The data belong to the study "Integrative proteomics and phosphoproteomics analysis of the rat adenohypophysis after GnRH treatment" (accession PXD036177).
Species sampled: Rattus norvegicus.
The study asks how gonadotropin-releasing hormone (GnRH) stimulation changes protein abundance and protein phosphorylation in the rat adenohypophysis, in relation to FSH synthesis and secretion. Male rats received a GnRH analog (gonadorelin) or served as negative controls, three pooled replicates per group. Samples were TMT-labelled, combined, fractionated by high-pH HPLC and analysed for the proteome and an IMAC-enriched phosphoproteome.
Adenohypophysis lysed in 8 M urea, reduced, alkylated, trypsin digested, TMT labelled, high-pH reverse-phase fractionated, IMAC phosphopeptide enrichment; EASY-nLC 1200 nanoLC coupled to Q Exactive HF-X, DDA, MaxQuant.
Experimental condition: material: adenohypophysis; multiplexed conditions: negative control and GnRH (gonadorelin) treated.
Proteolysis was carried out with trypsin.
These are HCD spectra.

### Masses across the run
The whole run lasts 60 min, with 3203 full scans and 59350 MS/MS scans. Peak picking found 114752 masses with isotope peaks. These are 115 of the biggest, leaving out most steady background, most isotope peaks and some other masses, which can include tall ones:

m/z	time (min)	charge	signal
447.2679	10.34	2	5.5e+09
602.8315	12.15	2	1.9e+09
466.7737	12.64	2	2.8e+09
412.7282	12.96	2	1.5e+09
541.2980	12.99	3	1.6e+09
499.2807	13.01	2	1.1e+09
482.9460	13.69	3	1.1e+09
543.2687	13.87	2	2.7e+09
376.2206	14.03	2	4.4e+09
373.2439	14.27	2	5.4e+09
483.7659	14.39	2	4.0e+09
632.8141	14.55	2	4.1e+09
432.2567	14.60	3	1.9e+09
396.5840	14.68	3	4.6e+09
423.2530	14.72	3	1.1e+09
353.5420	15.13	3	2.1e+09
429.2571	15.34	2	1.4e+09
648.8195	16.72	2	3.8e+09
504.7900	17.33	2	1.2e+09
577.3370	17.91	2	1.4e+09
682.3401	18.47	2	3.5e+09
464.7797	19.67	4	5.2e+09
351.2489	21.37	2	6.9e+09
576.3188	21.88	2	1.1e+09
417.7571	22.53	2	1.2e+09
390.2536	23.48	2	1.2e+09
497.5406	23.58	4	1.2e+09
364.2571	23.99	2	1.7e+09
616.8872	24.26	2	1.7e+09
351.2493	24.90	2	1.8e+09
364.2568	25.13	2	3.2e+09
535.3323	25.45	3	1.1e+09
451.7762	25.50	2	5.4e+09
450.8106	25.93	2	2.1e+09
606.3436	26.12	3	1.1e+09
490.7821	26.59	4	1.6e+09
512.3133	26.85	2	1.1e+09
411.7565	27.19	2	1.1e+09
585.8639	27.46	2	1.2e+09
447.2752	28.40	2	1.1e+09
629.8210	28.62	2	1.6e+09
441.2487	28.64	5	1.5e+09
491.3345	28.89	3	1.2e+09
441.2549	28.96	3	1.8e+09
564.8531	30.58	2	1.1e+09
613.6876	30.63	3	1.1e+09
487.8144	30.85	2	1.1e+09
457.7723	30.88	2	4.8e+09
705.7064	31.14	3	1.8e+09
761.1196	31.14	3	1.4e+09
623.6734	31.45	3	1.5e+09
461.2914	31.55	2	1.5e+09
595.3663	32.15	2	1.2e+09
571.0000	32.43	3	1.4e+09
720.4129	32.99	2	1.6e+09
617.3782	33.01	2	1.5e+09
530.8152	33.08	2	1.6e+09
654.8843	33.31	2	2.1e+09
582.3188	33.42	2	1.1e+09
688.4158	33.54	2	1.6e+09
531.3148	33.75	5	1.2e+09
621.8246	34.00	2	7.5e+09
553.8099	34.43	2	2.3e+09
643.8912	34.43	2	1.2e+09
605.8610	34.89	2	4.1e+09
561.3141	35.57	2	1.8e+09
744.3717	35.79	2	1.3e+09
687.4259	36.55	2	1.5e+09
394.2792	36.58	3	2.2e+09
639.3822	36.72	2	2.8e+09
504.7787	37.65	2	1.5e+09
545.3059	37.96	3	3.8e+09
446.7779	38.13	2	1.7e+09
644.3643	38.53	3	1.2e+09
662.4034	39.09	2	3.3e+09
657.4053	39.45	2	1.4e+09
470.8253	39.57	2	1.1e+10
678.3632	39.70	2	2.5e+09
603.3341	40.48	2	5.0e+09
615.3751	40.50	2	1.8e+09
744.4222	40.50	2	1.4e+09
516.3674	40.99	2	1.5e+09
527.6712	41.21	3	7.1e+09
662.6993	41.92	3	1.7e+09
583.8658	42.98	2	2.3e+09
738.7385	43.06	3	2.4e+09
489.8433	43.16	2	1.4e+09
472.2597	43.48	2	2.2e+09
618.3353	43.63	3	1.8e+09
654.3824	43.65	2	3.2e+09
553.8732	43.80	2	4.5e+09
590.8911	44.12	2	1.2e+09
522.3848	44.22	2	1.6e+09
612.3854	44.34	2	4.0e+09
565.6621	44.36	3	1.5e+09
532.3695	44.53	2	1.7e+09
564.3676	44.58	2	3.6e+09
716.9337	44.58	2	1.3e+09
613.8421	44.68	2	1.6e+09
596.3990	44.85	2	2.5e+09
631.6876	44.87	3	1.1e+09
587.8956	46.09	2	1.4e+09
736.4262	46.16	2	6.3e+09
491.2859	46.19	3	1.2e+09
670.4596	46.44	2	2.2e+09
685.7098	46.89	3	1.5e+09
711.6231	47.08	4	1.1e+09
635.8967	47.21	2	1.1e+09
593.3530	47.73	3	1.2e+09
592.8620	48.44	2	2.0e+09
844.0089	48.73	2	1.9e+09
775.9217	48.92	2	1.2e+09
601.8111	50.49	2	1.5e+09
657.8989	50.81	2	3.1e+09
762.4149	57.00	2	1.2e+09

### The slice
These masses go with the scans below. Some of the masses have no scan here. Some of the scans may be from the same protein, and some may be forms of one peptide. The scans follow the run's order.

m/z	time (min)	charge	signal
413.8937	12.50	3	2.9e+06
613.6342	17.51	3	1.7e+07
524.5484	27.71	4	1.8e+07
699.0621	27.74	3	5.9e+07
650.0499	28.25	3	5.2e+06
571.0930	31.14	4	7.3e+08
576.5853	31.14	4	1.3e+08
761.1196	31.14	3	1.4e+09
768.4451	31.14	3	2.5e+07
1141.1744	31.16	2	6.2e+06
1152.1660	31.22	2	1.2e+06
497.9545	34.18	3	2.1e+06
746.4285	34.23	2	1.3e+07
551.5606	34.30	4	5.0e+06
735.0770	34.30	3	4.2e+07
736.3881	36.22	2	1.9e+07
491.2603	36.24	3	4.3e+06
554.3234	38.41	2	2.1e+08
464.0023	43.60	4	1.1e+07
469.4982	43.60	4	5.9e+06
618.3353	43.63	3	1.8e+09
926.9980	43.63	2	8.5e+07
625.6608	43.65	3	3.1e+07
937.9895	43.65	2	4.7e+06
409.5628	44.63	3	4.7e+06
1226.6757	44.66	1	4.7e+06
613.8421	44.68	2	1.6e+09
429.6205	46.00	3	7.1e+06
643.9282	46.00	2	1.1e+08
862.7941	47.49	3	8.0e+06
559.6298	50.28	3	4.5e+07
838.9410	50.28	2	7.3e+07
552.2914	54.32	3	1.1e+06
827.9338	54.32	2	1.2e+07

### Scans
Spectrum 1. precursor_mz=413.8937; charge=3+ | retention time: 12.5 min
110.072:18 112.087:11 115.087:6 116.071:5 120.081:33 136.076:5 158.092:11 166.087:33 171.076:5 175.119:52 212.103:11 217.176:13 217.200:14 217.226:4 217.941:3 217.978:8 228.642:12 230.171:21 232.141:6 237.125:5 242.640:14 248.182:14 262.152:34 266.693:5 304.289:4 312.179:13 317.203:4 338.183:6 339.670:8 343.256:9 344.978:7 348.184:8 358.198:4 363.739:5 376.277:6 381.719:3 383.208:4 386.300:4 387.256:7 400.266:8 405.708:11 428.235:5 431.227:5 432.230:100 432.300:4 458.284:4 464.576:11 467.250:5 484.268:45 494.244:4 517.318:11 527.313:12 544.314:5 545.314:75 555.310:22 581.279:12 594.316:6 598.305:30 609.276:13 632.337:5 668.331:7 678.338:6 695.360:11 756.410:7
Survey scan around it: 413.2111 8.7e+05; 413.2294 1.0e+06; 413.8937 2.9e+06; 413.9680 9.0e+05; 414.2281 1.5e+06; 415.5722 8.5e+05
Peptide: (+229.16)-SDLPNATHR (0.99)
Peak labels:
110.072,imm. H
112.087,imm. R-17
158.092,y1-17
175.119,y1
212.103,internal PN
230.171,tag ion
312.179,y2
317.203,b1
339.670,y6-17^2
348.184,y6^2
432.230,b2
484.268,y4
517.318,a3
545.314,b3
581.279,y5-17
598.305,y5
678.338,y6-17
695.360,y6
756.410,b5

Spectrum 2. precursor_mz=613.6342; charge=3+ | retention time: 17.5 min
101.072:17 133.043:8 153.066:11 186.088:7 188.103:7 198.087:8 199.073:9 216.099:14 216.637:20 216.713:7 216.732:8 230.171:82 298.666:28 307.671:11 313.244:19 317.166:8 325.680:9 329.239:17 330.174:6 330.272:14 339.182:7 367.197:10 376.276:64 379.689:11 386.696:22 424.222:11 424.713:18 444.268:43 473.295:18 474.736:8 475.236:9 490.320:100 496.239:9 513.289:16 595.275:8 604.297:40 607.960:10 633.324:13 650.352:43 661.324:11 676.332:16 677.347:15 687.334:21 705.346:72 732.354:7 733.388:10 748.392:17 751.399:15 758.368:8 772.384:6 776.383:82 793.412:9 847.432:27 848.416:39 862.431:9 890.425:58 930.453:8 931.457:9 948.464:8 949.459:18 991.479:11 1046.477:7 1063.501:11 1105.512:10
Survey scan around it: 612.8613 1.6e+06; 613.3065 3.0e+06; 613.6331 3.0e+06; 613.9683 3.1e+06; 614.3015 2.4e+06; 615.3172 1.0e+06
Peptide: (+229.16)-VDC(+57.02)TANTN(-17.03)TC(+57.02)NK(+229.16) (0.75)
Peak labels:
133.043,imm. C(cam)
186.088,internal AN
188.103,internal NT-28
198.087,internal NT-18
199.073,internal TN(-17.03)
216.099,internal NT
230.171,tag ion
317.166,y3-17^2
325.680,y3^2
329.239,b1
367.197,y4-18^2
376.276,y1
424.713,y5^2
444.268,b2
473.295,y2-17
475.236,y6^2
490.320,y2
604.297,b3
607.960,precursor-17^3
633.324,y3-17
650.352,y3
677.347,a4
687.334,b4-18
705.346,b4
733.388,y4-18
748.392,a5
751.399,y4
758.368,b5-18
776.383,b5
848.416,y5
862.431,a6
890.425,b6
931.457,y6-18
949.459,y6
991.479,b7
1046.477,y7-17
1063.501,y7

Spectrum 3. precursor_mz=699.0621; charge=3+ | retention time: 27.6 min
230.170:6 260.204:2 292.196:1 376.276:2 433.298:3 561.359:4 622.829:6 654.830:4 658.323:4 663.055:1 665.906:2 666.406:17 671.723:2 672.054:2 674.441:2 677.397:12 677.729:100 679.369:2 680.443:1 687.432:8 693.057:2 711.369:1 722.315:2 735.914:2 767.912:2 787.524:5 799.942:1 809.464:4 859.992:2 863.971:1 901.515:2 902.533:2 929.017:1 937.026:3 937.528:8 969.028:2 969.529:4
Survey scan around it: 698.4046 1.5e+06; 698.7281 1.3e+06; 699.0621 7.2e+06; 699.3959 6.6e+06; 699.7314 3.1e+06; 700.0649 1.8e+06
Peptide: (+229.16)-M(+15.99)TEDNK(+229.16)DLIQGK(+229.16) (0.99)
Peak labels:
230.170,tag ion
376.276,y1
433.298,y2
561.359,y3
654.830,b7^2
658.323,b4-64
674.441,y4
677.729,precursor-64^3
687.432,y8^2
693.057,precursor-18^3
711.369,b8^2
767.912,b9^2
787.524,y5
809.464,y10^2
859.992,y11^2

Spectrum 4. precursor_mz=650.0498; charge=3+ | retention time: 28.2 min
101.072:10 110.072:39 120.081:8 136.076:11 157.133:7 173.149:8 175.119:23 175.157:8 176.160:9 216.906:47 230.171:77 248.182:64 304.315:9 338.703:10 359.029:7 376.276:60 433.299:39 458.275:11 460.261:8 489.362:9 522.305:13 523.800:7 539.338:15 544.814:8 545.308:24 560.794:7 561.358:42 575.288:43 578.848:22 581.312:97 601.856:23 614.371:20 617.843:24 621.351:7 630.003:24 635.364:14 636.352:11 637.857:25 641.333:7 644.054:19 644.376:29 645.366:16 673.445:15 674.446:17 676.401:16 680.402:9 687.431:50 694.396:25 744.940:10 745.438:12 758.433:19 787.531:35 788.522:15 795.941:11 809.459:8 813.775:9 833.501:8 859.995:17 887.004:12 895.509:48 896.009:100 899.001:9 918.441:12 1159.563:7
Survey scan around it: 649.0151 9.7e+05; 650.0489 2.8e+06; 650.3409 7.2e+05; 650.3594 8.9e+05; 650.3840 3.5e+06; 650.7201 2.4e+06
Compared with scan 3, the neutral mass is about 147.04 Da lighter. The peaks in common include scan 3's y1, y2, y3, y4, y5, y8^2 and y10^2. Moved by the same mass, divided by the ion's charge: scan 3's b7^2 to 581.312 (b6^2 here), b8^2 to 637.857 (b7^2 here), b9^2 to 694.396 (b8^2 here).
Peptide: (+229.16)-TEDNK(+229.16)DLIQGK(+229.16) (0.99)
Peak labels:
101.072,imm. Q
230.171,tag ion
376.276,y1
433.299,y2
460.261,b2
523.800,b5^2
561.358,y3
575.288,b3
581.312,b6^2
637.857,b7^2
644.054,precursor-18^3
644.376,precursor-17^3
674.446,y4
687.431,y8^2
694.396,b8^2
744.940,y9^2
745.438,y9^2 13C
758.433,b9^2
787.531,y5
809.459,y10^2

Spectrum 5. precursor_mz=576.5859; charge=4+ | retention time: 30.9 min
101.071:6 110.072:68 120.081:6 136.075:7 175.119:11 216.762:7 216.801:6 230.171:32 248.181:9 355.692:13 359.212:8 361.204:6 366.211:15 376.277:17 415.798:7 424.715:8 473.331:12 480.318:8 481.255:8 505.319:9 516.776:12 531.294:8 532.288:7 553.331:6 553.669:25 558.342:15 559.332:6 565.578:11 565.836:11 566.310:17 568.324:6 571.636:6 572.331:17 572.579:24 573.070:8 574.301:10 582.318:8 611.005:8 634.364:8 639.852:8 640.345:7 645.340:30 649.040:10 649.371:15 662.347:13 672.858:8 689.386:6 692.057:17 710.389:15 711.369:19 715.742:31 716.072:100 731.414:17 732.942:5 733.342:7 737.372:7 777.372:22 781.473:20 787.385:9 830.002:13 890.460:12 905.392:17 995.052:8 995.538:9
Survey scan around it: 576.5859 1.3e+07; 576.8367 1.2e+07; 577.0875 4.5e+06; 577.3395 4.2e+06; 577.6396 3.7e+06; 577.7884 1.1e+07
Peptide: (+229.16)-EATNPPIIQEEK(+229.16)PK(+229.16) with a sodium ion in place of a proton (+21.982 Da); the site is not settled (0.90)
Peak labels:
101.071,imm. Q
230.171,tag ion
359.212,b1
376.277,y1
415.798,y3^2
473.331,y2
480.318,y4^2
531.294,b3
553.669,y10^3
572.331,precursor-17^4
572.579,precursor-17^4 13C
645.340,b4
649.040,y13^3
649.371,y13^3 13C
732.942,y8^2
781.473,y9^2
830.002,y10^2

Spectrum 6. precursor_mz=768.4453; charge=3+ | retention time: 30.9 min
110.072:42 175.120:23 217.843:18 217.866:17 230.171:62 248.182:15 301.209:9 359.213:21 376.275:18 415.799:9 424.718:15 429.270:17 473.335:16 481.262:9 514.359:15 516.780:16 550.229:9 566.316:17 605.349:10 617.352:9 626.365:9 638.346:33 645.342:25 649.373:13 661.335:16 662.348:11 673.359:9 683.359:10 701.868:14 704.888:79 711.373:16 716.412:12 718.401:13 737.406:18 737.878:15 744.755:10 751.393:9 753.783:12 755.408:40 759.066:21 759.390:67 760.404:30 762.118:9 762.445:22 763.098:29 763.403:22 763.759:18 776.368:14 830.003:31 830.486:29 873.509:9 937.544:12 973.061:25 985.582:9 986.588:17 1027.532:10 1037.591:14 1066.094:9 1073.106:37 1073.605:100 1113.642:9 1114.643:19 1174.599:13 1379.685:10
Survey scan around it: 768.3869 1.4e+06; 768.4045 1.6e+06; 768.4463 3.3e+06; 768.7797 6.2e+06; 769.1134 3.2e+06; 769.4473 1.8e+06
Peptide: (+229.16)-EATNPPIIQEEK(+229.16)PK(+229.16) with a sodium ion in place of a proton (+21.982 Da) (unlocalised) (0.40)
Peak labels:
230.171,tag ion
359.213,b1
376.275,y1
415.799,y3^2
473.335,y2
645.342,b4
762.445,precursor-18^3
830.003,y10^2
937.544,y12^2
973.061,y13^2

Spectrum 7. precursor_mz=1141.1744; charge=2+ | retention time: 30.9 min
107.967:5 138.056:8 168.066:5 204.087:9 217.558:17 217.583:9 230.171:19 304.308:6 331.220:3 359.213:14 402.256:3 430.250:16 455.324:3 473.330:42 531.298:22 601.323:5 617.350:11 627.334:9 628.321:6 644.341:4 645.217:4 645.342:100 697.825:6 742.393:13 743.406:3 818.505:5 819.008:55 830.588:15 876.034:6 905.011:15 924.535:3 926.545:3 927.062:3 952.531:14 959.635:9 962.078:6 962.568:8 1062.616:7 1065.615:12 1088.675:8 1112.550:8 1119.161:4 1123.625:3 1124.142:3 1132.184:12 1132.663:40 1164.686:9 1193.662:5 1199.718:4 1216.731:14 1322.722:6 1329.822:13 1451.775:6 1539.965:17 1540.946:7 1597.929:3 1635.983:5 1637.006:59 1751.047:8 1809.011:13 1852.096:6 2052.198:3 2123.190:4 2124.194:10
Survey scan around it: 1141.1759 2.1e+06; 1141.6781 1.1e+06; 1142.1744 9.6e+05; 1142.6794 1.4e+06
Relative to scan 5, the neutral mass is about 21.98 Da lighter. The peaks in common include scan 5's b1, b3, b4 and y2. Moved by the same mass, divided by the ion's charge: that scan's y10^2 to 819.008.
Peptide: (+229.16)-EATNPPIIQEEK(+229.16)PK(+229.16) (0.99)
Peak labels:
230.171,tag ion
331.220,a1
359.213,b1
402.256,a2
430.250,b2
473.330,y2
531.298,b3
617.350,a4
627.334,b4-18
628.321,b4-17
645.342,b4
742.393,b5
819.008,y10^2
830.588,y3
876.034,y11^2
905.011,b12^2
924.535,a7
926.545,y12^2
952.531,b7
959.635,y4
962.078,y13^2
1065.615,b8
1088.675,y5
1132.663,precursor-17^2
1216.731,y6
1322.722,b10
1329.822,y7
1539.965,y9
1637.006,y10
1751.047,y11
1809.011,b12
1852.096,y12

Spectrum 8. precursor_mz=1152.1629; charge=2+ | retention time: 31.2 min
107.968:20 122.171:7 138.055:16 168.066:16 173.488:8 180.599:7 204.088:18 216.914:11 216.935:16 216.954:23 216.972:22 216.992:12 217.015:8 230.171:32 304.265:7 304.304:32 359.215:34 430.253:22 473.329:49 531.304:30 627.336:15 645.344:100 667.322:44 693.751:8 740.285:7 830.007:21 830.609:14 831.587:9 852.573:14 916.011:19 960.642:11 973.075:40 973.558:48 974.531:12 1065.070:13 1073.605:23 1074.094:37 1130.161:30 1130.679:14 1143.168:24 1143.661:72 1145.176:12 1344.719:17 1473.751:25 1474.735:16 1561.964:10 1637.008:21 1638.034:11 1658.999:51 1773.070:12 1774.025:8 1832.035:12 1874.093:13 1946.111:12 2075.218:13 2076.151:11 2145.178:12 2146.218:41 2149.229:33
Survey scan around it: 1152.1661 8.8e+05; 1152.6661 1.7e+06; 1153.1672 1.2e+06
Same neutral mass as scan 5, at another charge and at about the same time. Recurring here: scan 5's b1, b3, b4, y2 and y10^2.
Peptide: (+229.16)-EATNPPIIQEEK(+229.16)PK(+229.16) with a sodium ion in place of a proton (+21.982 Da); the site is not settled (0.90)
Peak labels:
230.171,tag ion
359.215,b1
430.253,b2
473.329,y2
531.304,b3
627.336,b4-18
645.344,b4
830.007,y10^2
830.609,y3
916.011,b12^2
973.075,y13^2
1143.168,precursor-18^2
1143.661,precursor-17^2
1344.719,b10
1473.751,b11
1561.964,y9
1658.999,y10
1773.070,y11
1874.093,y12

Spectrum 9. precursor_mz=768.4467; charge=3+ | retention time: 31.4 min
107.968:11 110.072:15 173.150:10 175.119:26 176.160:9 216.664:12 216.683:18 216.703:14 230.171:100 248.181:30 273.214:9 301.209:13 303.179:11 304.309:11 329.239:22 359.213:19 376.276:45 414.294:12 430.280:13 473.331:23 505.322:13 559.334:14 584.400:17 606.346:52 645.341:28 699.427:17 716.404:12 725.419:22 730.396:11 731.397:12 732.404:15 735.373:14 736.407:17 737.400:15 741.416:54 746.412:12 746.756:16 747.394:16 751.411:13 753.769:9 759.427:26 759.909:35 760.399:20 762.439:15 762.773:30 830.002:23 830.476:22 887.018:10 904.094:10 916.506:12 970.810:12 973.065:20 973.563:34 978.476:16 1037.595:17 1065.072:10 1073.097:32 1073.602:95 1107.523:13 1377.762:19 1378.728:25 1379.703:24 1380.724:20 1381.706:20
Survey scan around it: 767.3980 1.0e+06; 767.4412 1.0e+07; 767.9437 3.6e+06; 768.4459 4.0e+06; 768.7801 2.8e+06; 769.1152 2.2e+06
Peptide: (+229.16)-EATNPPIIQEEK(+229.16)PK(+229.16) + a sodium ion in place of a proton (+21.982 Da) (site open) (0.40)
Peak labels:
230.171,tag ion
359.213,b1
376.276,y1
473.331,y2
645.341,b4
762.439,precursor-18^3
762.773,precursor-17^3
830.002,y10^2
887.018,y11^2
973.065,y13^2
973.563,y13^2 13C

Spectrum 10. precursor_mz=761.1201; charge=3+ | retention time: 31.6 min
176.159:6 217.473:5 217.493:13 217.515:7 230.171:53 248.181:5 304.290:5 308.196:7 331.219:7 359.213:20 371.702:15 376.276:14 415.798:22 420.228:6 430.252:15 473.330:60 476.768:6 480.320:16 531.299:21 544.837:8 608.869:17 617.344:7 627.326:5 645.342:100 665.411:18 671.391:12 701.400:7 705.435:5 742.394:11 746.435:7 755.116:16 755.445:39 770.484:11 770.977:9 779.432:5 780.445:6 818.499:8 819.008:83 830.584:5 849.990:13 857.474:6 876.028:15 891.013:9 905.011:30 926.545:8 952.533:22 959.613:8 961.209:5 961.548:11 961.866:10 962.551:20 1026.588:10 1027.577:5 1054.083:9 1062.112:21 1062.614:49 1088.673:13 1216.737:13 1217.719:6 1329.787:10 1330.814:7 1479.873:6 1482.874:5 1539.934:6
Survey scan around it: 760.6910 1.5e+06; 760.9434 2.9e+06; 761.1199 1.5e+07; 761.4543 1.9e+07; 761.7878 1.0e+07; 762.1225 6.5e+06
The same neutral mass as scan 7, in a different charge state. The peaks in common include scan 7's b12^2, y2, y3, y5, y6, y10^2, y11^2 and y12^2.
Peptide: (+229.16)-EATNPPIIQEEK(+229.16)PK(+229.16) (0.99)
Peak labels:
230.171,tag ion
308.196,internal PPI
331.219,a1
359.213,b1
376.276,y1
415.798,y3^2
430.252,b2
473.330,y2
480.320,y4^2
531.299,b3
544.837,y5^2
608.869,y6^2
617.344,a4
627.326,b4-18
645.342,b4
665.411,y7^2
742.394,b5
755.116,precursor-18^3
755.445,precursor-17^3
770.484,y9^2
819.008,y10^2
830.584,y3
876.028,y11^2
905.011,b12^2
926.545,y12^2
952.533,b7
1088.673,y5
1216.737,y6

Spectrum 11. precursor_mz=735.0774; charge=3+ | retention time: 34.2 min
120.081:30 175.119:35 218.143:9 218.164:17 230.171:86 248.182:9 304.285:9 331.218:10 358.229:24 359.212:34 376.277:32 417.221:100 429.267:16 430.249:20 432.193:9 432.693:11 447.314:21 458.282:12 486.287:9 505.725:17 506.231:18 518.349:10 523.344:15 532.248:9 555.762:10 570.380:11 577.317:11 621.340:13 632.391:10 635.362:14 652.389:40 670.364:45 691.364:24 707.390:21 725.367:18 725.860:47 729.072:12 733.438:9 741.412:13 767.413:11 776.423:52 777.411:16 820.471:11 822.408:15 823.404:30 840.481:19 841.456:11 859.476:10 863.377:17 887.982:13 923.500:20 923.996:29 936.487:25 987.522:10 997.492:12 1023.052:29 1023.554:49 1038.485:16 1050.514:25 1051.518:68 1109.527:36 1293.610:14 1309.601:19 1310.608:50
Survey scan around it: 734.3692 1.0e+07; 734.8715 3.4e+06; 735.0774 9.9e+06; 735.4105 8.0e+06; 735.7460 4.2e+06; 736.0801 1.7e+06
Peptide: (+229.16)-QAGPASVPLRTEDEFK(+229.16) (0.99)
Peak labels:
120.081,imm. F
230.171,tag ion
358.229,b1
376.277,y1
429.267,b2
486.287,b3
523.344,y2
635.362,y3-17
652.389,y3
729.072,precursor-18^3
741.412,b6
767.413,y4
776.423,b13^2
840.481,b7
859.476,y13^2
887.982,y14^2
923.500,y15^2
923.996,y15^2 13C
Probably co-isolated: (+229.16)-EAFNMIDQNR (2+, m/z 733.87): y1 175.119, y3 417.221, b2 430.249, y4 532.248, b3 577.317, b4 691.364, b5 822.408, b7 1050.514

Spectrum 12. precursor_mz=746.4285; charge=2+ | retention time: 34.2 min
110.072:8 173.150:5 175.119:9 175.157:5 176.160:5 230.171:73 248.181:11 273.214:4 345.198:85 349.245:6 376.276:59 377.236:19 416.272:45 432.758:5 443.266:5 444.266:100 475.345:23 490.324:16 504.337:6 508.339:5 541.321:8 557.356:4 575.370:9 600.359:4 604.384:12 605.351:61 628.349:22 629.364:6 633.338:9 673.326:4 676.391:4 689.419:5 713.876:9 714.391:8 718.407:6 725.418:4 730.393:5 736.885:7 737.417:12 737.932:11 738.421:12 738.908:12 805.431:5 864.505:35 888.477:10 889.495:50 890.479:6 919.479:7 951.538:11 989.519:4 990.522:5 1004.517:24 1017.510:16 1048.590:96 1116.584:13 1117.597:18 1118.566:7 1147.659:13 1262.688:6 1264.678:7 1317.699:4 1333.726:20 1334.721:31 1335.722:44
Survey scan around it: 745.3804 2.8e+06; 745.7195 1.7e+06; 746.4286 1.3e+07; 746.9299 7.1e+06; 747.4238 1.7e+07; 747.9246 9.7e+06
Peptide: (+229.16)-DVPSPYEVK(+229.16) (0.99)
Peak labels:
230.171,tag ion
345.198,b1
376.276,y1
416.272,a2
432.758,y5^2
444.266,b2
475.345,y2
541.321,b3
600.359,a4
604.384,y3
628.349,b4
673.326,internal PSPYEV
737.417,precursor-18^2
864.505,y5
951.538,y6
989.519,a7
990.522,a7 13C
1017.510,b7
1048.590,y7
1116.584,b8
1147.659,y8

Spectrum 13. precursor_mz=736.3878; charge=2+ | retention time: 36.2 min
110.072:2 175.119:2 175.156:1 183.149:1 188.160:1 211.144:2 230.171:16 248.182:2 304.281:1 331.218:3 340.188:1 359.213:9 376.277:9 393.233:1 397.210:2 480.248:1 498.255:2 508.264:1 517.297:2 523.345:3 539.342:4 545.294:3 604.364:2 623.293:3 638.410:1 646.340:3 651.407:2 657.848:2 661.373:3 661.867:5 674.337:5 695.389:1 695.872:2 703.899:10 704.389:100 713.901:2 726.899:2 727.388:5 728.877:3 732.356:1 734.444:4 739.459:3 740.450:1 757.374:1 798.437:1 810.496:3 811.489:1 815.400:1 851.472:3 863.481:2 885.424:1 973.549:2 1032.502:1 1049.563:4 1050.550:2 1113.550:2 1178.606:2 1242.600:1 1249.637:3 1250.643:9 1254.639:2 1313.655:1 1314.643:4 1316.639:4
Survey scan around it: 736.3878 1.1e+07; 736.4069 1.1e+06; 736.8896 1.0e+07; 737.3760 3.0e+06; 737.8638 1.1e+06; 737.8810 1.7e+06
Peptide: (+229.16)-EWEM(+15.99)QFK(+229.16) (0.99)
Peak labels:
230.171,tag ion
331.218,a1
359.213,b1
376.277,y1
517.297,a2
523.345,y2
545.294,b2
646.340,a3
651.407,y3
674.337,b3
704.389,precursor-64^2
727.388,precursor-18^2
734.444,y4-64
757.374,b4-64
798.437,y4
863.481,y5-64
1032.502,b6-64
1049.563,y6-64

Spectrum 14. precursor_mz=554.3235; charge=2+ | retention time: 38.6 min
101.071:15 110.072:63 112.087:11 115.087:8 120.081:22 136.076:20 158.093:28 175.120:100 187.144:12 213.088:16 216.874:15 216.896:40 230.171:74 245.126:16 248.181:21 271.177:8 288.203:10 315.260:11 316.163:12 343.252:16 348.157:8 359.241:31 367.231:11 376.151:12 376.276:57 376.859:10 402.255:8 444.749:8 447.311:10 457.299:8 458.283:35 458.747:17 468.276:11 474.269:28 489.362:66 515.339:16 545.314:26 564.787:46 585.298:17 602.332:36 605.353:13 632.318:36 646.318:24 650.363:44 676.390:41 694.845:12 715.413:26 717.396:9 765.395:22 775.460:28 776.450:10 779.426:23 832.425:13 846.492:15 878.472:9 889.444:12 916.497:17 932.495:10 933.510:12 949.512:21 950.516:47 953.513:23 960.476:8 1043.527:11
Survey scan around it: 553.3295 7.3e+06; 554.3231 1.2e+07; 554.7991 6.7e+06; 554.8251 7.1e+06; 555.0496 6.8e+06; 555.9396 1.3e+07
Peptide: (+229.16)-LN(+0.98)FAVASR (0.99)
Peak labels:
112.087,imm. R-17
120.081,imm. F
158.093,y1-17
175.120,y1
230.171,tag ion
245.126,y2-17
315.260,a1
316.163,y3-17
343.252,b1
458.283,b2
545.314,precursor-18^2
605.353,b3
650.363,y6
676.390,b4
765.395,y7
775.460,b5
846.492,b6
916.497,b7-17

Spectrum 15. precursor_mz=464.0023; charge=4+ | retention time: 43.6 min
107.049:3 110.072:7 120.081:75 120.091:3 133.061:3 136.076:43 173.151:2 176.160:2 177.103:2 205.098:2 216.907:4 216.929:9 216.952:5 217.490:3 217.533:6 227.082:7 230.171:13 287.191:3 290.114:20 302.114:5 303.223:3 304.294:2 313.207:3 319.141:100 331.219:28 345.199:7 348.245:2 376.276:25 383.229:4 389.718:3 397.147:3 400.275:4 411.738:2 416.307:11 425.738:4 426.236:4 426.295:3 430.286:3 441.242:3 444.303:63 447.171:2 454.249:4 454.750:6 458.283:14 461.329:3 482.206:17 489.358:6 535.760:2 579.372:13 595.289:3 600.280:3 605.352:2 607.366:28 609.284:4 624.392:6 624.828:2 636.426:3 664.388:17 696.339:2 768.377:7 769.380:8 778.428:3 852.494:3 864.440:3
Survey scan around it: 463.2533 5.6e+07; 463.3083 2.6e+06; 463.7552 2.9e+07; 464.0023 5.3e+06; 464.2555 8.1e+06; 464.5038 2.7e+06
Peptide: (+229.16)-DLFSDGHSEFLK(+229.16) (0.99)
Peak labels:
110.072,imm. H
120.081,imm. F
230.171,tag ion
345.199,b1
376.276,y1
397.147,internal SDGH
430.286,a2
458.283,b2
489.358,y2
535.760,b8-18^2
600.280,b9-18^2
605.352,b3
609.284,b9^2
624.828,y9^2
636.426,y3
852.494,y5
864.440,b6

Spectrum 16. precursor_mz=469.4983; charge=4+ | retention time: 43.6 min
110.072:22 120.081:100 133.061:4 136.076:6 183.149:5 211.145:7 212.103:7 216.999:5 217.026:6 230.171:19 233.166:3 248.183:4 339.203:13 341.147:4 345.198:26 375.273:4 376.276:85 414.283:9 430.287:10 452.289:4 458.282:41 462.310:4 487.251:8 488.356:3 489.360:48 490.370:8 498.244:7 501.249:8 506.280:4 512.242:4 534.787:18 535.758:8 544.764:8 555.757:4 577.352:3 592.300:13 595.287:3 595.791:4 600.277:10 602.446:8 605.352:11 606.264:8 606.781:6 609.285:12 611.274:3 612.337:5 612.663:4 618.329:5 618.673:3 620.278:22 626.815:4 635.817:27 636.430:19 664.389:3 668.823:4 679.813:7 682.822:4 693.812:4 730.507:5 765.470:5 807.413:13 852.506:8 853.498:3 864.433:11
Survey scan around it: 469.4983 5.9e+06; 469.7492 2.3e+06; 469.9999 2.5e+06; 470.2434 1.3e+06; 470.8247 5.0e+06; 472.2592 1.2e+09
Peptide: no peptide assigned

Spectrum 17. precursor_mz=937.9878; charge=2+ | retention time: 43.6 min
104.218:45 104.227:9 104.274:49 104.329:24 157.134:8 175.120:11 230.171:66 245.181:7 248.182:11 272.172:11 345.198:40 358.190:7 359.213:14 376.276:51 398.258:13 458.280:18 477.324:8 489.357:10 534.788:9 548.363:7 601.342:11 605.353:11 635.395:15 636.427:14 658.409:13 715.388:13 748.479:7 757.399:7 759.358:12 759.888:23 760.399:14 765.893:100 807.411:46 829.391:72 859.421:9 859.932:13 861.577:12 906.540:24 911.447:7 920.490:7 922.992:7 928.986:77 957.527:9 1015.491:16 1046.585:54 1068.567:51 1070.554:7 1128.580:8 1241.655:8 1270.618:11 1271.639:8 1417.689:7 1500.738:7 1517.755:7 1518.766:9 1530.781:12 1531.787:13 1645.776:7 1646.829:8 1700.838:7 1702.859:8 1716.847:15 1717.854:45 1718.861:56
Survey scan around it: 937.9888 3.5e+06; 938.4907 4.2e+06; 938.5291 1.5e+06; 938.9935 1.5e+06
Compared with scan 15, the neutral mass is about 21.98 Da heavier. The peaks in common include that scan's b1, b2, b3, y1, y2 and y3.
Peptide: (+229.16)-DLFSDGHSEFLK(+229.16) with a sodium ion in place of a proton (+21.982 Da); the site is not settled (0.90)
Peak labels:
230.171,tag ion
345.198,b1
376.276,y1
458.280,b2
489.357,y2
534.788,y7^2
605.353,b3
636.427,y3
765.893,y11^2
807.411,b5
928.986,precursor-18^2
1068.567,y7
1270.618,y9
1417.689,y10
1530.781,y11
1531.787,y11 13C

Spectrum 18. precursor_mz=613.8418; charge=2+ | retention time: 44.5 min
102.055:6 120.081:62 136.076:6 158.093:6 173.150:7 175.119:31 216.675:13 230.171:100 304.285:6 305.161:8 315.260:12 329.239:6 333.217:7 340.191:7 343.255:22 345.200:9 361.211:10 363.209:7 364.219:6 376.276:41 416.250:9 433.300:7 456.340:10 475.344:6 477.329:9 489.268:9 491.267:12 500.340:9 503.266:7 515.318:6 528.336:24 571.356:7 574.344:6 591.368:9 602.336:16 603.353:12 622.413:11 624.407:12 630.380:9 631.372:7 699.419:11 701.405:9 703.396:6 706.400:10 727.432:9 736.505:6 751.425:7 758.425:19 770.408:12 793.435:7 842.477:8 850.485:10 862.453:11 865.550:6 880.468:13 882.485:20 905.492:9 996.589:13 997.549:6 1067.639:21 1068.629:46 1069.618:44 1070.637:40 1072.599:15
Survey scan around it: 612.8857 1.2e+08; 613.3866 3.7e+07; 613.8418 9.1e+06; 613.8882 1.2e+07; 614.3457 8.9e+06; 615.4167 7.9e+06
Peptide: (+229.16)-DASVVGFFR (0.99)
Peak labels:
120.081,imm. F
158.093,y1-17
175.119,y1
230.171,tag ion
305.161,y2-17
345.200,b1
503.266,b3
574.344,a4
602.336,b4
701.405,b5
758.425,b6
793.435,y7-18
882.485,y8
905.492,b7

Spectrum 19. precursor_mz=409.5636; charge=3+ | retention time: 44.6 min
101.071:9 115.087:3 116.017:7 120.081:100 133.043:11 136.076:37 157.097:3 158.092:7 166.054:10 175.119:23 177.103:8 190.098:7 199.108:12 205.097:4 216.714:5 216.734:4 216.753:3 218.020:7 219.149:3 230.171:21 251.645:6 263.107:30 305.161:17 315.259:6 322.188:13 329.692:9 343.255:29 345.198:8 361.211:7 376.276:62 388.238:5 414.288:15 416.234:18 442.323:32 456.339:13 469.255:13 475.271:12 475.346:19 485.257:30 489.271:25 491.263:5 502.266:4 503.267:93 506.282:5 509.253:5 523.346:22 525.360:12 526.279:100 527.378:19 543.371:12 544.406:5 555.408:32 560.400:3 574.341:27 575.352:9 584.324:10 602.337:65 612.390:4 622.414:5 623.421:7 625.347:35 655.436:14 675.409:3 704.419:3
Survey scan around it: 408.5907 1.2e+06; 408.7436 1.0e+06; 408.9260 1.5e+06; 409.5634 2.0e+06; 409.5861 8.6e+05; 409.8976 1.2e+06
The same neutral mass as scan 18, at another charge and at about the same time. Recurring here: that scan's b1, b3, b4 and y1.
Peptide: (+229.16)-DASVVGFFR (0.99)
Peak labels:
120.081,imm. F
157.097,internal VG
158.092,y1-17
175.119,y1
177.103,internal GF-28
205.097,internal GF
230.171,tag ion
305.161,y2-17
322.188,y2
345.198,b1
388.238,a2
416.234,b2
469.255,y3
475.271,a3
485.257,b3-18
503.267,b3
509.253,y4-17
526.279,y4
574.341,a4
584.324,b4-18
602.337,b4
625.347,y5

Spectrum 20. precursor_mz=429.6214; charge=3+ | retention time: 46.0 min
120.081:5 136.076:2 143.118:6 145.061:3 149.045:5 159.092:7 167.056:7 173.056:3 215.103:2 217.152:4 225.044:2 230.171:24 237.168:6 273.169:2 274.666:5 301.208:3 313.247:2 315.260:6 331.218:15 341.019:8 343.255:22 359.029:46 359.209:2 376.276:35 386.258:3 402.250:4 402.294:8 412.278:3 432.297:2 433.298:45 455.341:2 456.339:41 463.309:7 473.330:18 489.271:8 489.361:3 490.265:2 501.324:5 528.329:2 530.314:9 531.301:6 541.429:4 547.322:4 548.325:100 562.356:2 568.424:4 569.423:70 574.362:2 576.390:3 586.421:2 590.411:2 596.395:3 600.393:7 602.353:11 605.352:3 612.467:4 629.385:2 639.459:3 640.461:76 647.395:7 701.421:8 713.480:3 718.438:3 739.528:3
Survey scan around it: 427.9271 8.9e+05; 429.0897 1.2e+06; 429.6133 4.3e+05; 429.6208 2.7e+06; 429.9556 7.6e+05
Peptide: (+229.16)-ILLAVN(+0.98)GK(+229.16) (0.85); or (+229.16)-IILAVN(+0.98)GK(+229.16) (0.10)
Leucine and isoleucine cannot be told apart here.
Peak labels (first sequence):
145.061,internal N(+0.98)G-28
173.056,internal N(+0.98)G
215.103,internal VN(+0.98)
217.152,y2^2
230.171,tag ion
274.666,y3^2
315.260,a1
343.255,b1
376.276,y1
433.298,y2
456.339,b2
530.314,y3-18
531.301,y3-17
541.429,a3
548.325,y3
569.423,b3
612.467,a4
629.385,y4-18
640.461,b4
647.395,y4
718.438,y5
739.528,b5

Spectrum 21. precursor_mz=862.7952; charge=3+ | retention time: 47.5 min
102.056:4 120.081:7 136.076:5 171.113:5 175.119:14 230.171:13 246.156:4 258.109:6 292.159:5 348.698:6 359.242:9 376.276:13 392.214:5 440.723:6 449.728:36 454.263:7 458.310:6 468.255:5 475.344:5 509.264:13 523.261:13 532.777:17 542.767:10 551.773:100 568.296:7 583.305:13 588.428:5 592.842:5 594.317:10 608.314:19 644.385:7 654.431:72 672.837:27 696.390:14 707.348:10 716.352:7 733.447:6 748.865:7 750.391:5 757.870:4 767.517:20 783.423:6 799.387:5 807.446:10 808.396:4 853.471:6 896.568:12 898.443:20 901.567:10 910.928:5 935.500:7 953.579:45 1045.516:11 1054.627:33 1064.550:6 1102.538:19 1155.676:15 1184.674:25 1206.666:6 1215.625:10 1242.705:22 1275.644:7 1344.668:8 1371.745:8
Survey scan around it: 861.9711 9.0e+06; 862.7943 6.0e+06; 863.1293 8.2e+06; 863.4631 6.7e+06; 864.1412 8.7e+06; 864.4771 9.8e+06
Peptide: (+229.16)-SHELSDFGLESTTGEIPVVAIR (0.99)
Peak labels:
102.056,imm. E
120.081,imm. F
171.113,internal GL
175.119,y1
230.171,tag ion
292.159,b3^2
348.698,b4^2
359.242,y3
392.214,b5^2
440.723,b6-18^2
449.728,b6^2
454.263,b2
458.310,y4
523.261,b7^2
542.767,b8-18^2
551.773,b8^2
583.305,b3
608.314,b9^2
654.431,y6
672.837,b10^2
696.390,b4
707.348,b11-18^2
716.352,b11^2
757.870,b12-18^2
767.517,y7
783.423,b5
808.396,b13-18^2
898.443,b6
953.579,y9
1045.516,b7
1054.627,y10
1102.538,b8
1155.676,y11
1215.625,b9
1242.705,y12
1344.668,b10
1371.745,y13

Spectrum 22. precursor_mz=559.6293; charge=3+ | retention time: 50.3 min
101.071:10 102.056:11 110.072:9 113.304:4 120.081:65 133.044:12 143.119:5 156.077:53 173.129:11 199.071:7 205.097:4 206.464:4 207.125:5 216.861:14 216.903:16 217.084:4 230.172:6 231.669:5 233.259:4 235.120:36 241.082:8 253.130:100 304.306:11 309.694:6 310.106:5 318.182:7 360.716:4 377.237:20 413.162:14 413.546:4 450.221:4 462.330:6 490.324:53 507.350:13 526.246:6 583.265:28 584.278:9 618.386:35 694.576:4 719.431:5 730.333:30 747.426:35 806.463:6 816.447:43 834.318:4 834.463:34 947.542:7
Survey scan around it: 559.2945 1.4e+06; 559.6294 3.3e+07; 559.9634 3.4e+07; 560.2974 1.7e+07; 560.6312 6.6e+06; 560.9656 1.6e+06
Peptide: (+229.16)-FIQESIFGLC(+57.02)PH (0.99)
Peak labels:
101.071,imm. Q
102.056,imm. E
110.072,imm. H
120.081,imm. F
133.044,imm. C(cam)
156.077,y1
199.071,internal ES-18
205.097,internal FG
217.084,internal ES
230.172,tag ion
235.120,y2-18
253.130,y2
318.182,internal IFG
377.237,b1
413.162,y3
462.330,a2
490.324,b2
526.246,y4
583.265,y5
618.386,b3
719.431,a4
730.333,y6
747.426,b4
806.463,a5
816.447,b5-18
834.463,b5
947.542,b6

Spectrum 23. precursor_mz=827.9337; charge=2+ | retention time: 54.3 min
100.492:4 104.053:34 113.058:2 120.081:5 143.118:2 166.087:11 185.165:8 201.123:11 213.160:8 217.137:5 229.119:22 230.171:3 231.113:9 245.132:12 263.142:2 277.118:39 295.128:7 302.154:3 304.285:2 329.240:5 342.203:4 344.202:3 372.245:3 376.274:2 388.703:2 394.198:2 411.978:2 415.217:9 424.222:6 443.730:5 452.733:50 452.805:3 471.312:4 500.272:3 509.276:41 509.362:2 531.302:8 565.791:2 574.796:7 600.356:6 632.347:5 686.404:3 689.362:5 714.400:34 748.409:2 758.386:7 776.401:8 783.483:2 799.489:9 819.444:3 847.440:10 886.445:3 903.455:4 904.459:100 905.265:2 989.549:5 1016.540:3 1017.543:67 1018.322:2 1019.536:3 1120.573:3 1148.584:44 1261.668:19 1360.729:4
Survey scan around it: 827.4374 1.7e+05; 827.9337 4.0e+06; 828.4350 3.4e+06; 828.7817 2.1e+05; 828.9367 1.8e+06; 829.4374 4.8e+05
Peptide: (+229.16)-VSDTGSAGLMLVEF (0.99)
Peak labels:
104.053,imm. M
120.081,imm. F
166.087,y1
185.165,internal LV-28
201.123,internal VE-28
213.160,internal LV
217.137,internal LM-28
229.119,internal VE
230.171,tag ion
245.132,internal LM
277.118,y2-18
295.128,y2
302.154,internal GLM
329.240,b1
342.203,internal LVE
344.202,internal MLV
394.198,y3
531.302,b3
632.347,b4
689.362,b5
748.409,a6
758.386,b6-18
776.401,b6
819.444,a7
847.440,b7
886.445,b8-18
904.459,b8
989.549,a9
1017.543,b9
1148.584,b10
1261.668,b11
1360.729,b12

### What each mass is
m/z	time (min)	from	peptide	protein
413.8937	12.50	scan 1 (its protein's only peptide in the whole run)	(+229.16)-SDLPNATHR	Osbpl7 (rests on one peptide)
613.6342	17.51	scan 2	(+229.16)-VDC(+57.02)TANTN(-17.03)TC(+57.02)NK(+229.16) (uncertain)	Pdia3, if the peptide is right
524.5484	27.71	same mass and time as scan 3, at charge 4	(+229.16)-M(+15.99)TEDNK(+229.16)DLIQGK(+229.16)	Pdia3
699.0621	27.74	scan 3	(+229.16)-M(+15.99)TEDNK(+229.16)DLIQGK(+229.16)	Pdia3
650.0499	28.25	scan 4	(+229.16)-TEDNK(+229.16)DLIQGK(+229.16)	Pdia3
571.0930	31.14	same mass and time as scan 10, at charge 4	(+229.16)-EATNPPIIQEEK(+229.16)PK(+229.16)	Pdia3
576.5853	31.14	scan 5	(+229.16)-EATNPPIIQEEK(+229.16)PK(+229.16) with a sodium ion in place of a proton (+21.982 Da); the site is not settled	Pdia3
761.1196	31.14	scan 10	(+229.16)-EATNPPIIQEEK(+229.16)PK(+229.16)	Pdia3
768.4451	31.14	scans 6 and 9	(+229.16)-EATNPPIIQEEK(+229.16)PK(+229.16) + a sodium ion in place of a proton (+21.982 Da) (site open) (only a guess)	Pdia3, if the peptide is right
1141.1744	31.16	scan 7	(+229.16)-EATNPPIIQEEK(+229.16)PK(+229.16)	Pdia3
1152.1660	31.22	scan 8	(+229.16)-EATNPPIIQEEK(+229.16)PK(+229.16) and a sodium ion in place of a proton (+21.982 Da), position not fixed by the fragments	Pdia3
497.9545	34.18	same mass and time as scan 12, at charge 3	(+229.16)-DVPSPYEVK(+229.16)	Pdia3
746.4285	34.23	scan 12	(+229.16)-DVPSPYEVK(+229.16)	Pdia3
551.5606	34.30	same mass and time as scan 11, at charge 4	(+229.16)-QAGPASVPLRTEDEFK(+229.16)	Pdia3
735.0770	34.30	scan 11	(+229.16)-QAGPASVPLRTEDEFK(+229.16)	Pdia3
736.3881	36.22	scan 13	(+229.16)-EWEM(+15.99)QFK(+229.16)	Pgrmc2
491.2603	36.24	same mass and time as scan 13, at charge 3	(+229.16)-EWEM(+15.99)QFK(+229.16)	Pgrmc2
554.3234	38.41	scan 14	(+229.16)-LN(+0.98)FAVASR	Pdia3
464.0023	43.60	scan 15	(+229.16)-DLFSDGHSEFLK(+229.16)	Pdia3
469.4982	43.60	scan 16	not assigned	-
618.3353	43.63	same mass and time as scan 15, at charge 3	(+229.16)-DLFSDGHSEFLK(+229.16)	Pdia3
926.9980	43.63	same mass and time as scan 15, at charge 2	(+229.16)-DLFSDGHSEFLK(+229.16)	Pdia3
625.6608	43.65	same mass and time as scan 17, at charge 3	(+229.16)-DLFSDGHSEFLK(+229.16) and a sodium ion in place of a proton (+21.982 Da), position not fixed by the fragments	Pdia3
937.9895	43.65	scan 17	(+229.16)-DLFSDGHSEFLK(+229.16) and a sodium ion in place of a proton (+21.982 Da), position not fixed by the fragments	Pdia3
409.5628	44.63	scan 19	(+229.16)-DASVVGFFR	Pdia3
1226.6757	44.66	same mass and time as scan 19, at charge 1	(+229.16)-DASVVGFFR	Pdia3
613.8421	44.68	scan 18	(+229.16)-DASVVGFFR	Pdia3
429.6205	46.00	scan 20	(+229.16)-ILLAVN(+0.98)GK(+229.16)	Pgrmc2
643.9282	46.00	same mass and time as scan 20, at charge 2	(+229.16)-ILLAVN(+0.98)GK(+229.16)	Pgrmc2
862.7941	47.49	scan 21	(+229.16)-SHELSDFGLESTTGEIPVVAIR	Pdia3
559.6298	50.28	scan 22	(+229.16)-FIQESIFGLC(+57.02)PH	Pdia3
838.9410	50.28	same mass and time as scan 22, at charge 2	(+229.16)-FIQESIFGLC(+57.02)PH	Pdia3
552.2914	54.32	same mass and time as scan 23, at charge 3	(+229.16)-VSDTGSAGLMLVEF	Pdia3
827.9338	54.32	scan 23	(+229.16)-VSDTGSAGLMLVEF	Pdia3

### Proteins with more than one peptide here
- Scans 3, 4, 5, 7, 8, 10, 11, 12, 14, 15, 17, 18, 19, 21, 22 and 23: 11 peptides of Protein disulfide-isomerase A3 (Pdia3, P11598). These scans cover residues 39-52, 131-146, 153-173, 235-258, 297-304, 308-329, 440-448 and 483-496 of its 505 residues. Scans 2, 6 and 9 may belong here too.
- Scans 13 and 20: 2 peptides of Membrane-associated progesterone receptor component 2 (Pgrmc2, Q5XIU9). These scans cover residues 113-120 and 179-185 of its 217 residues.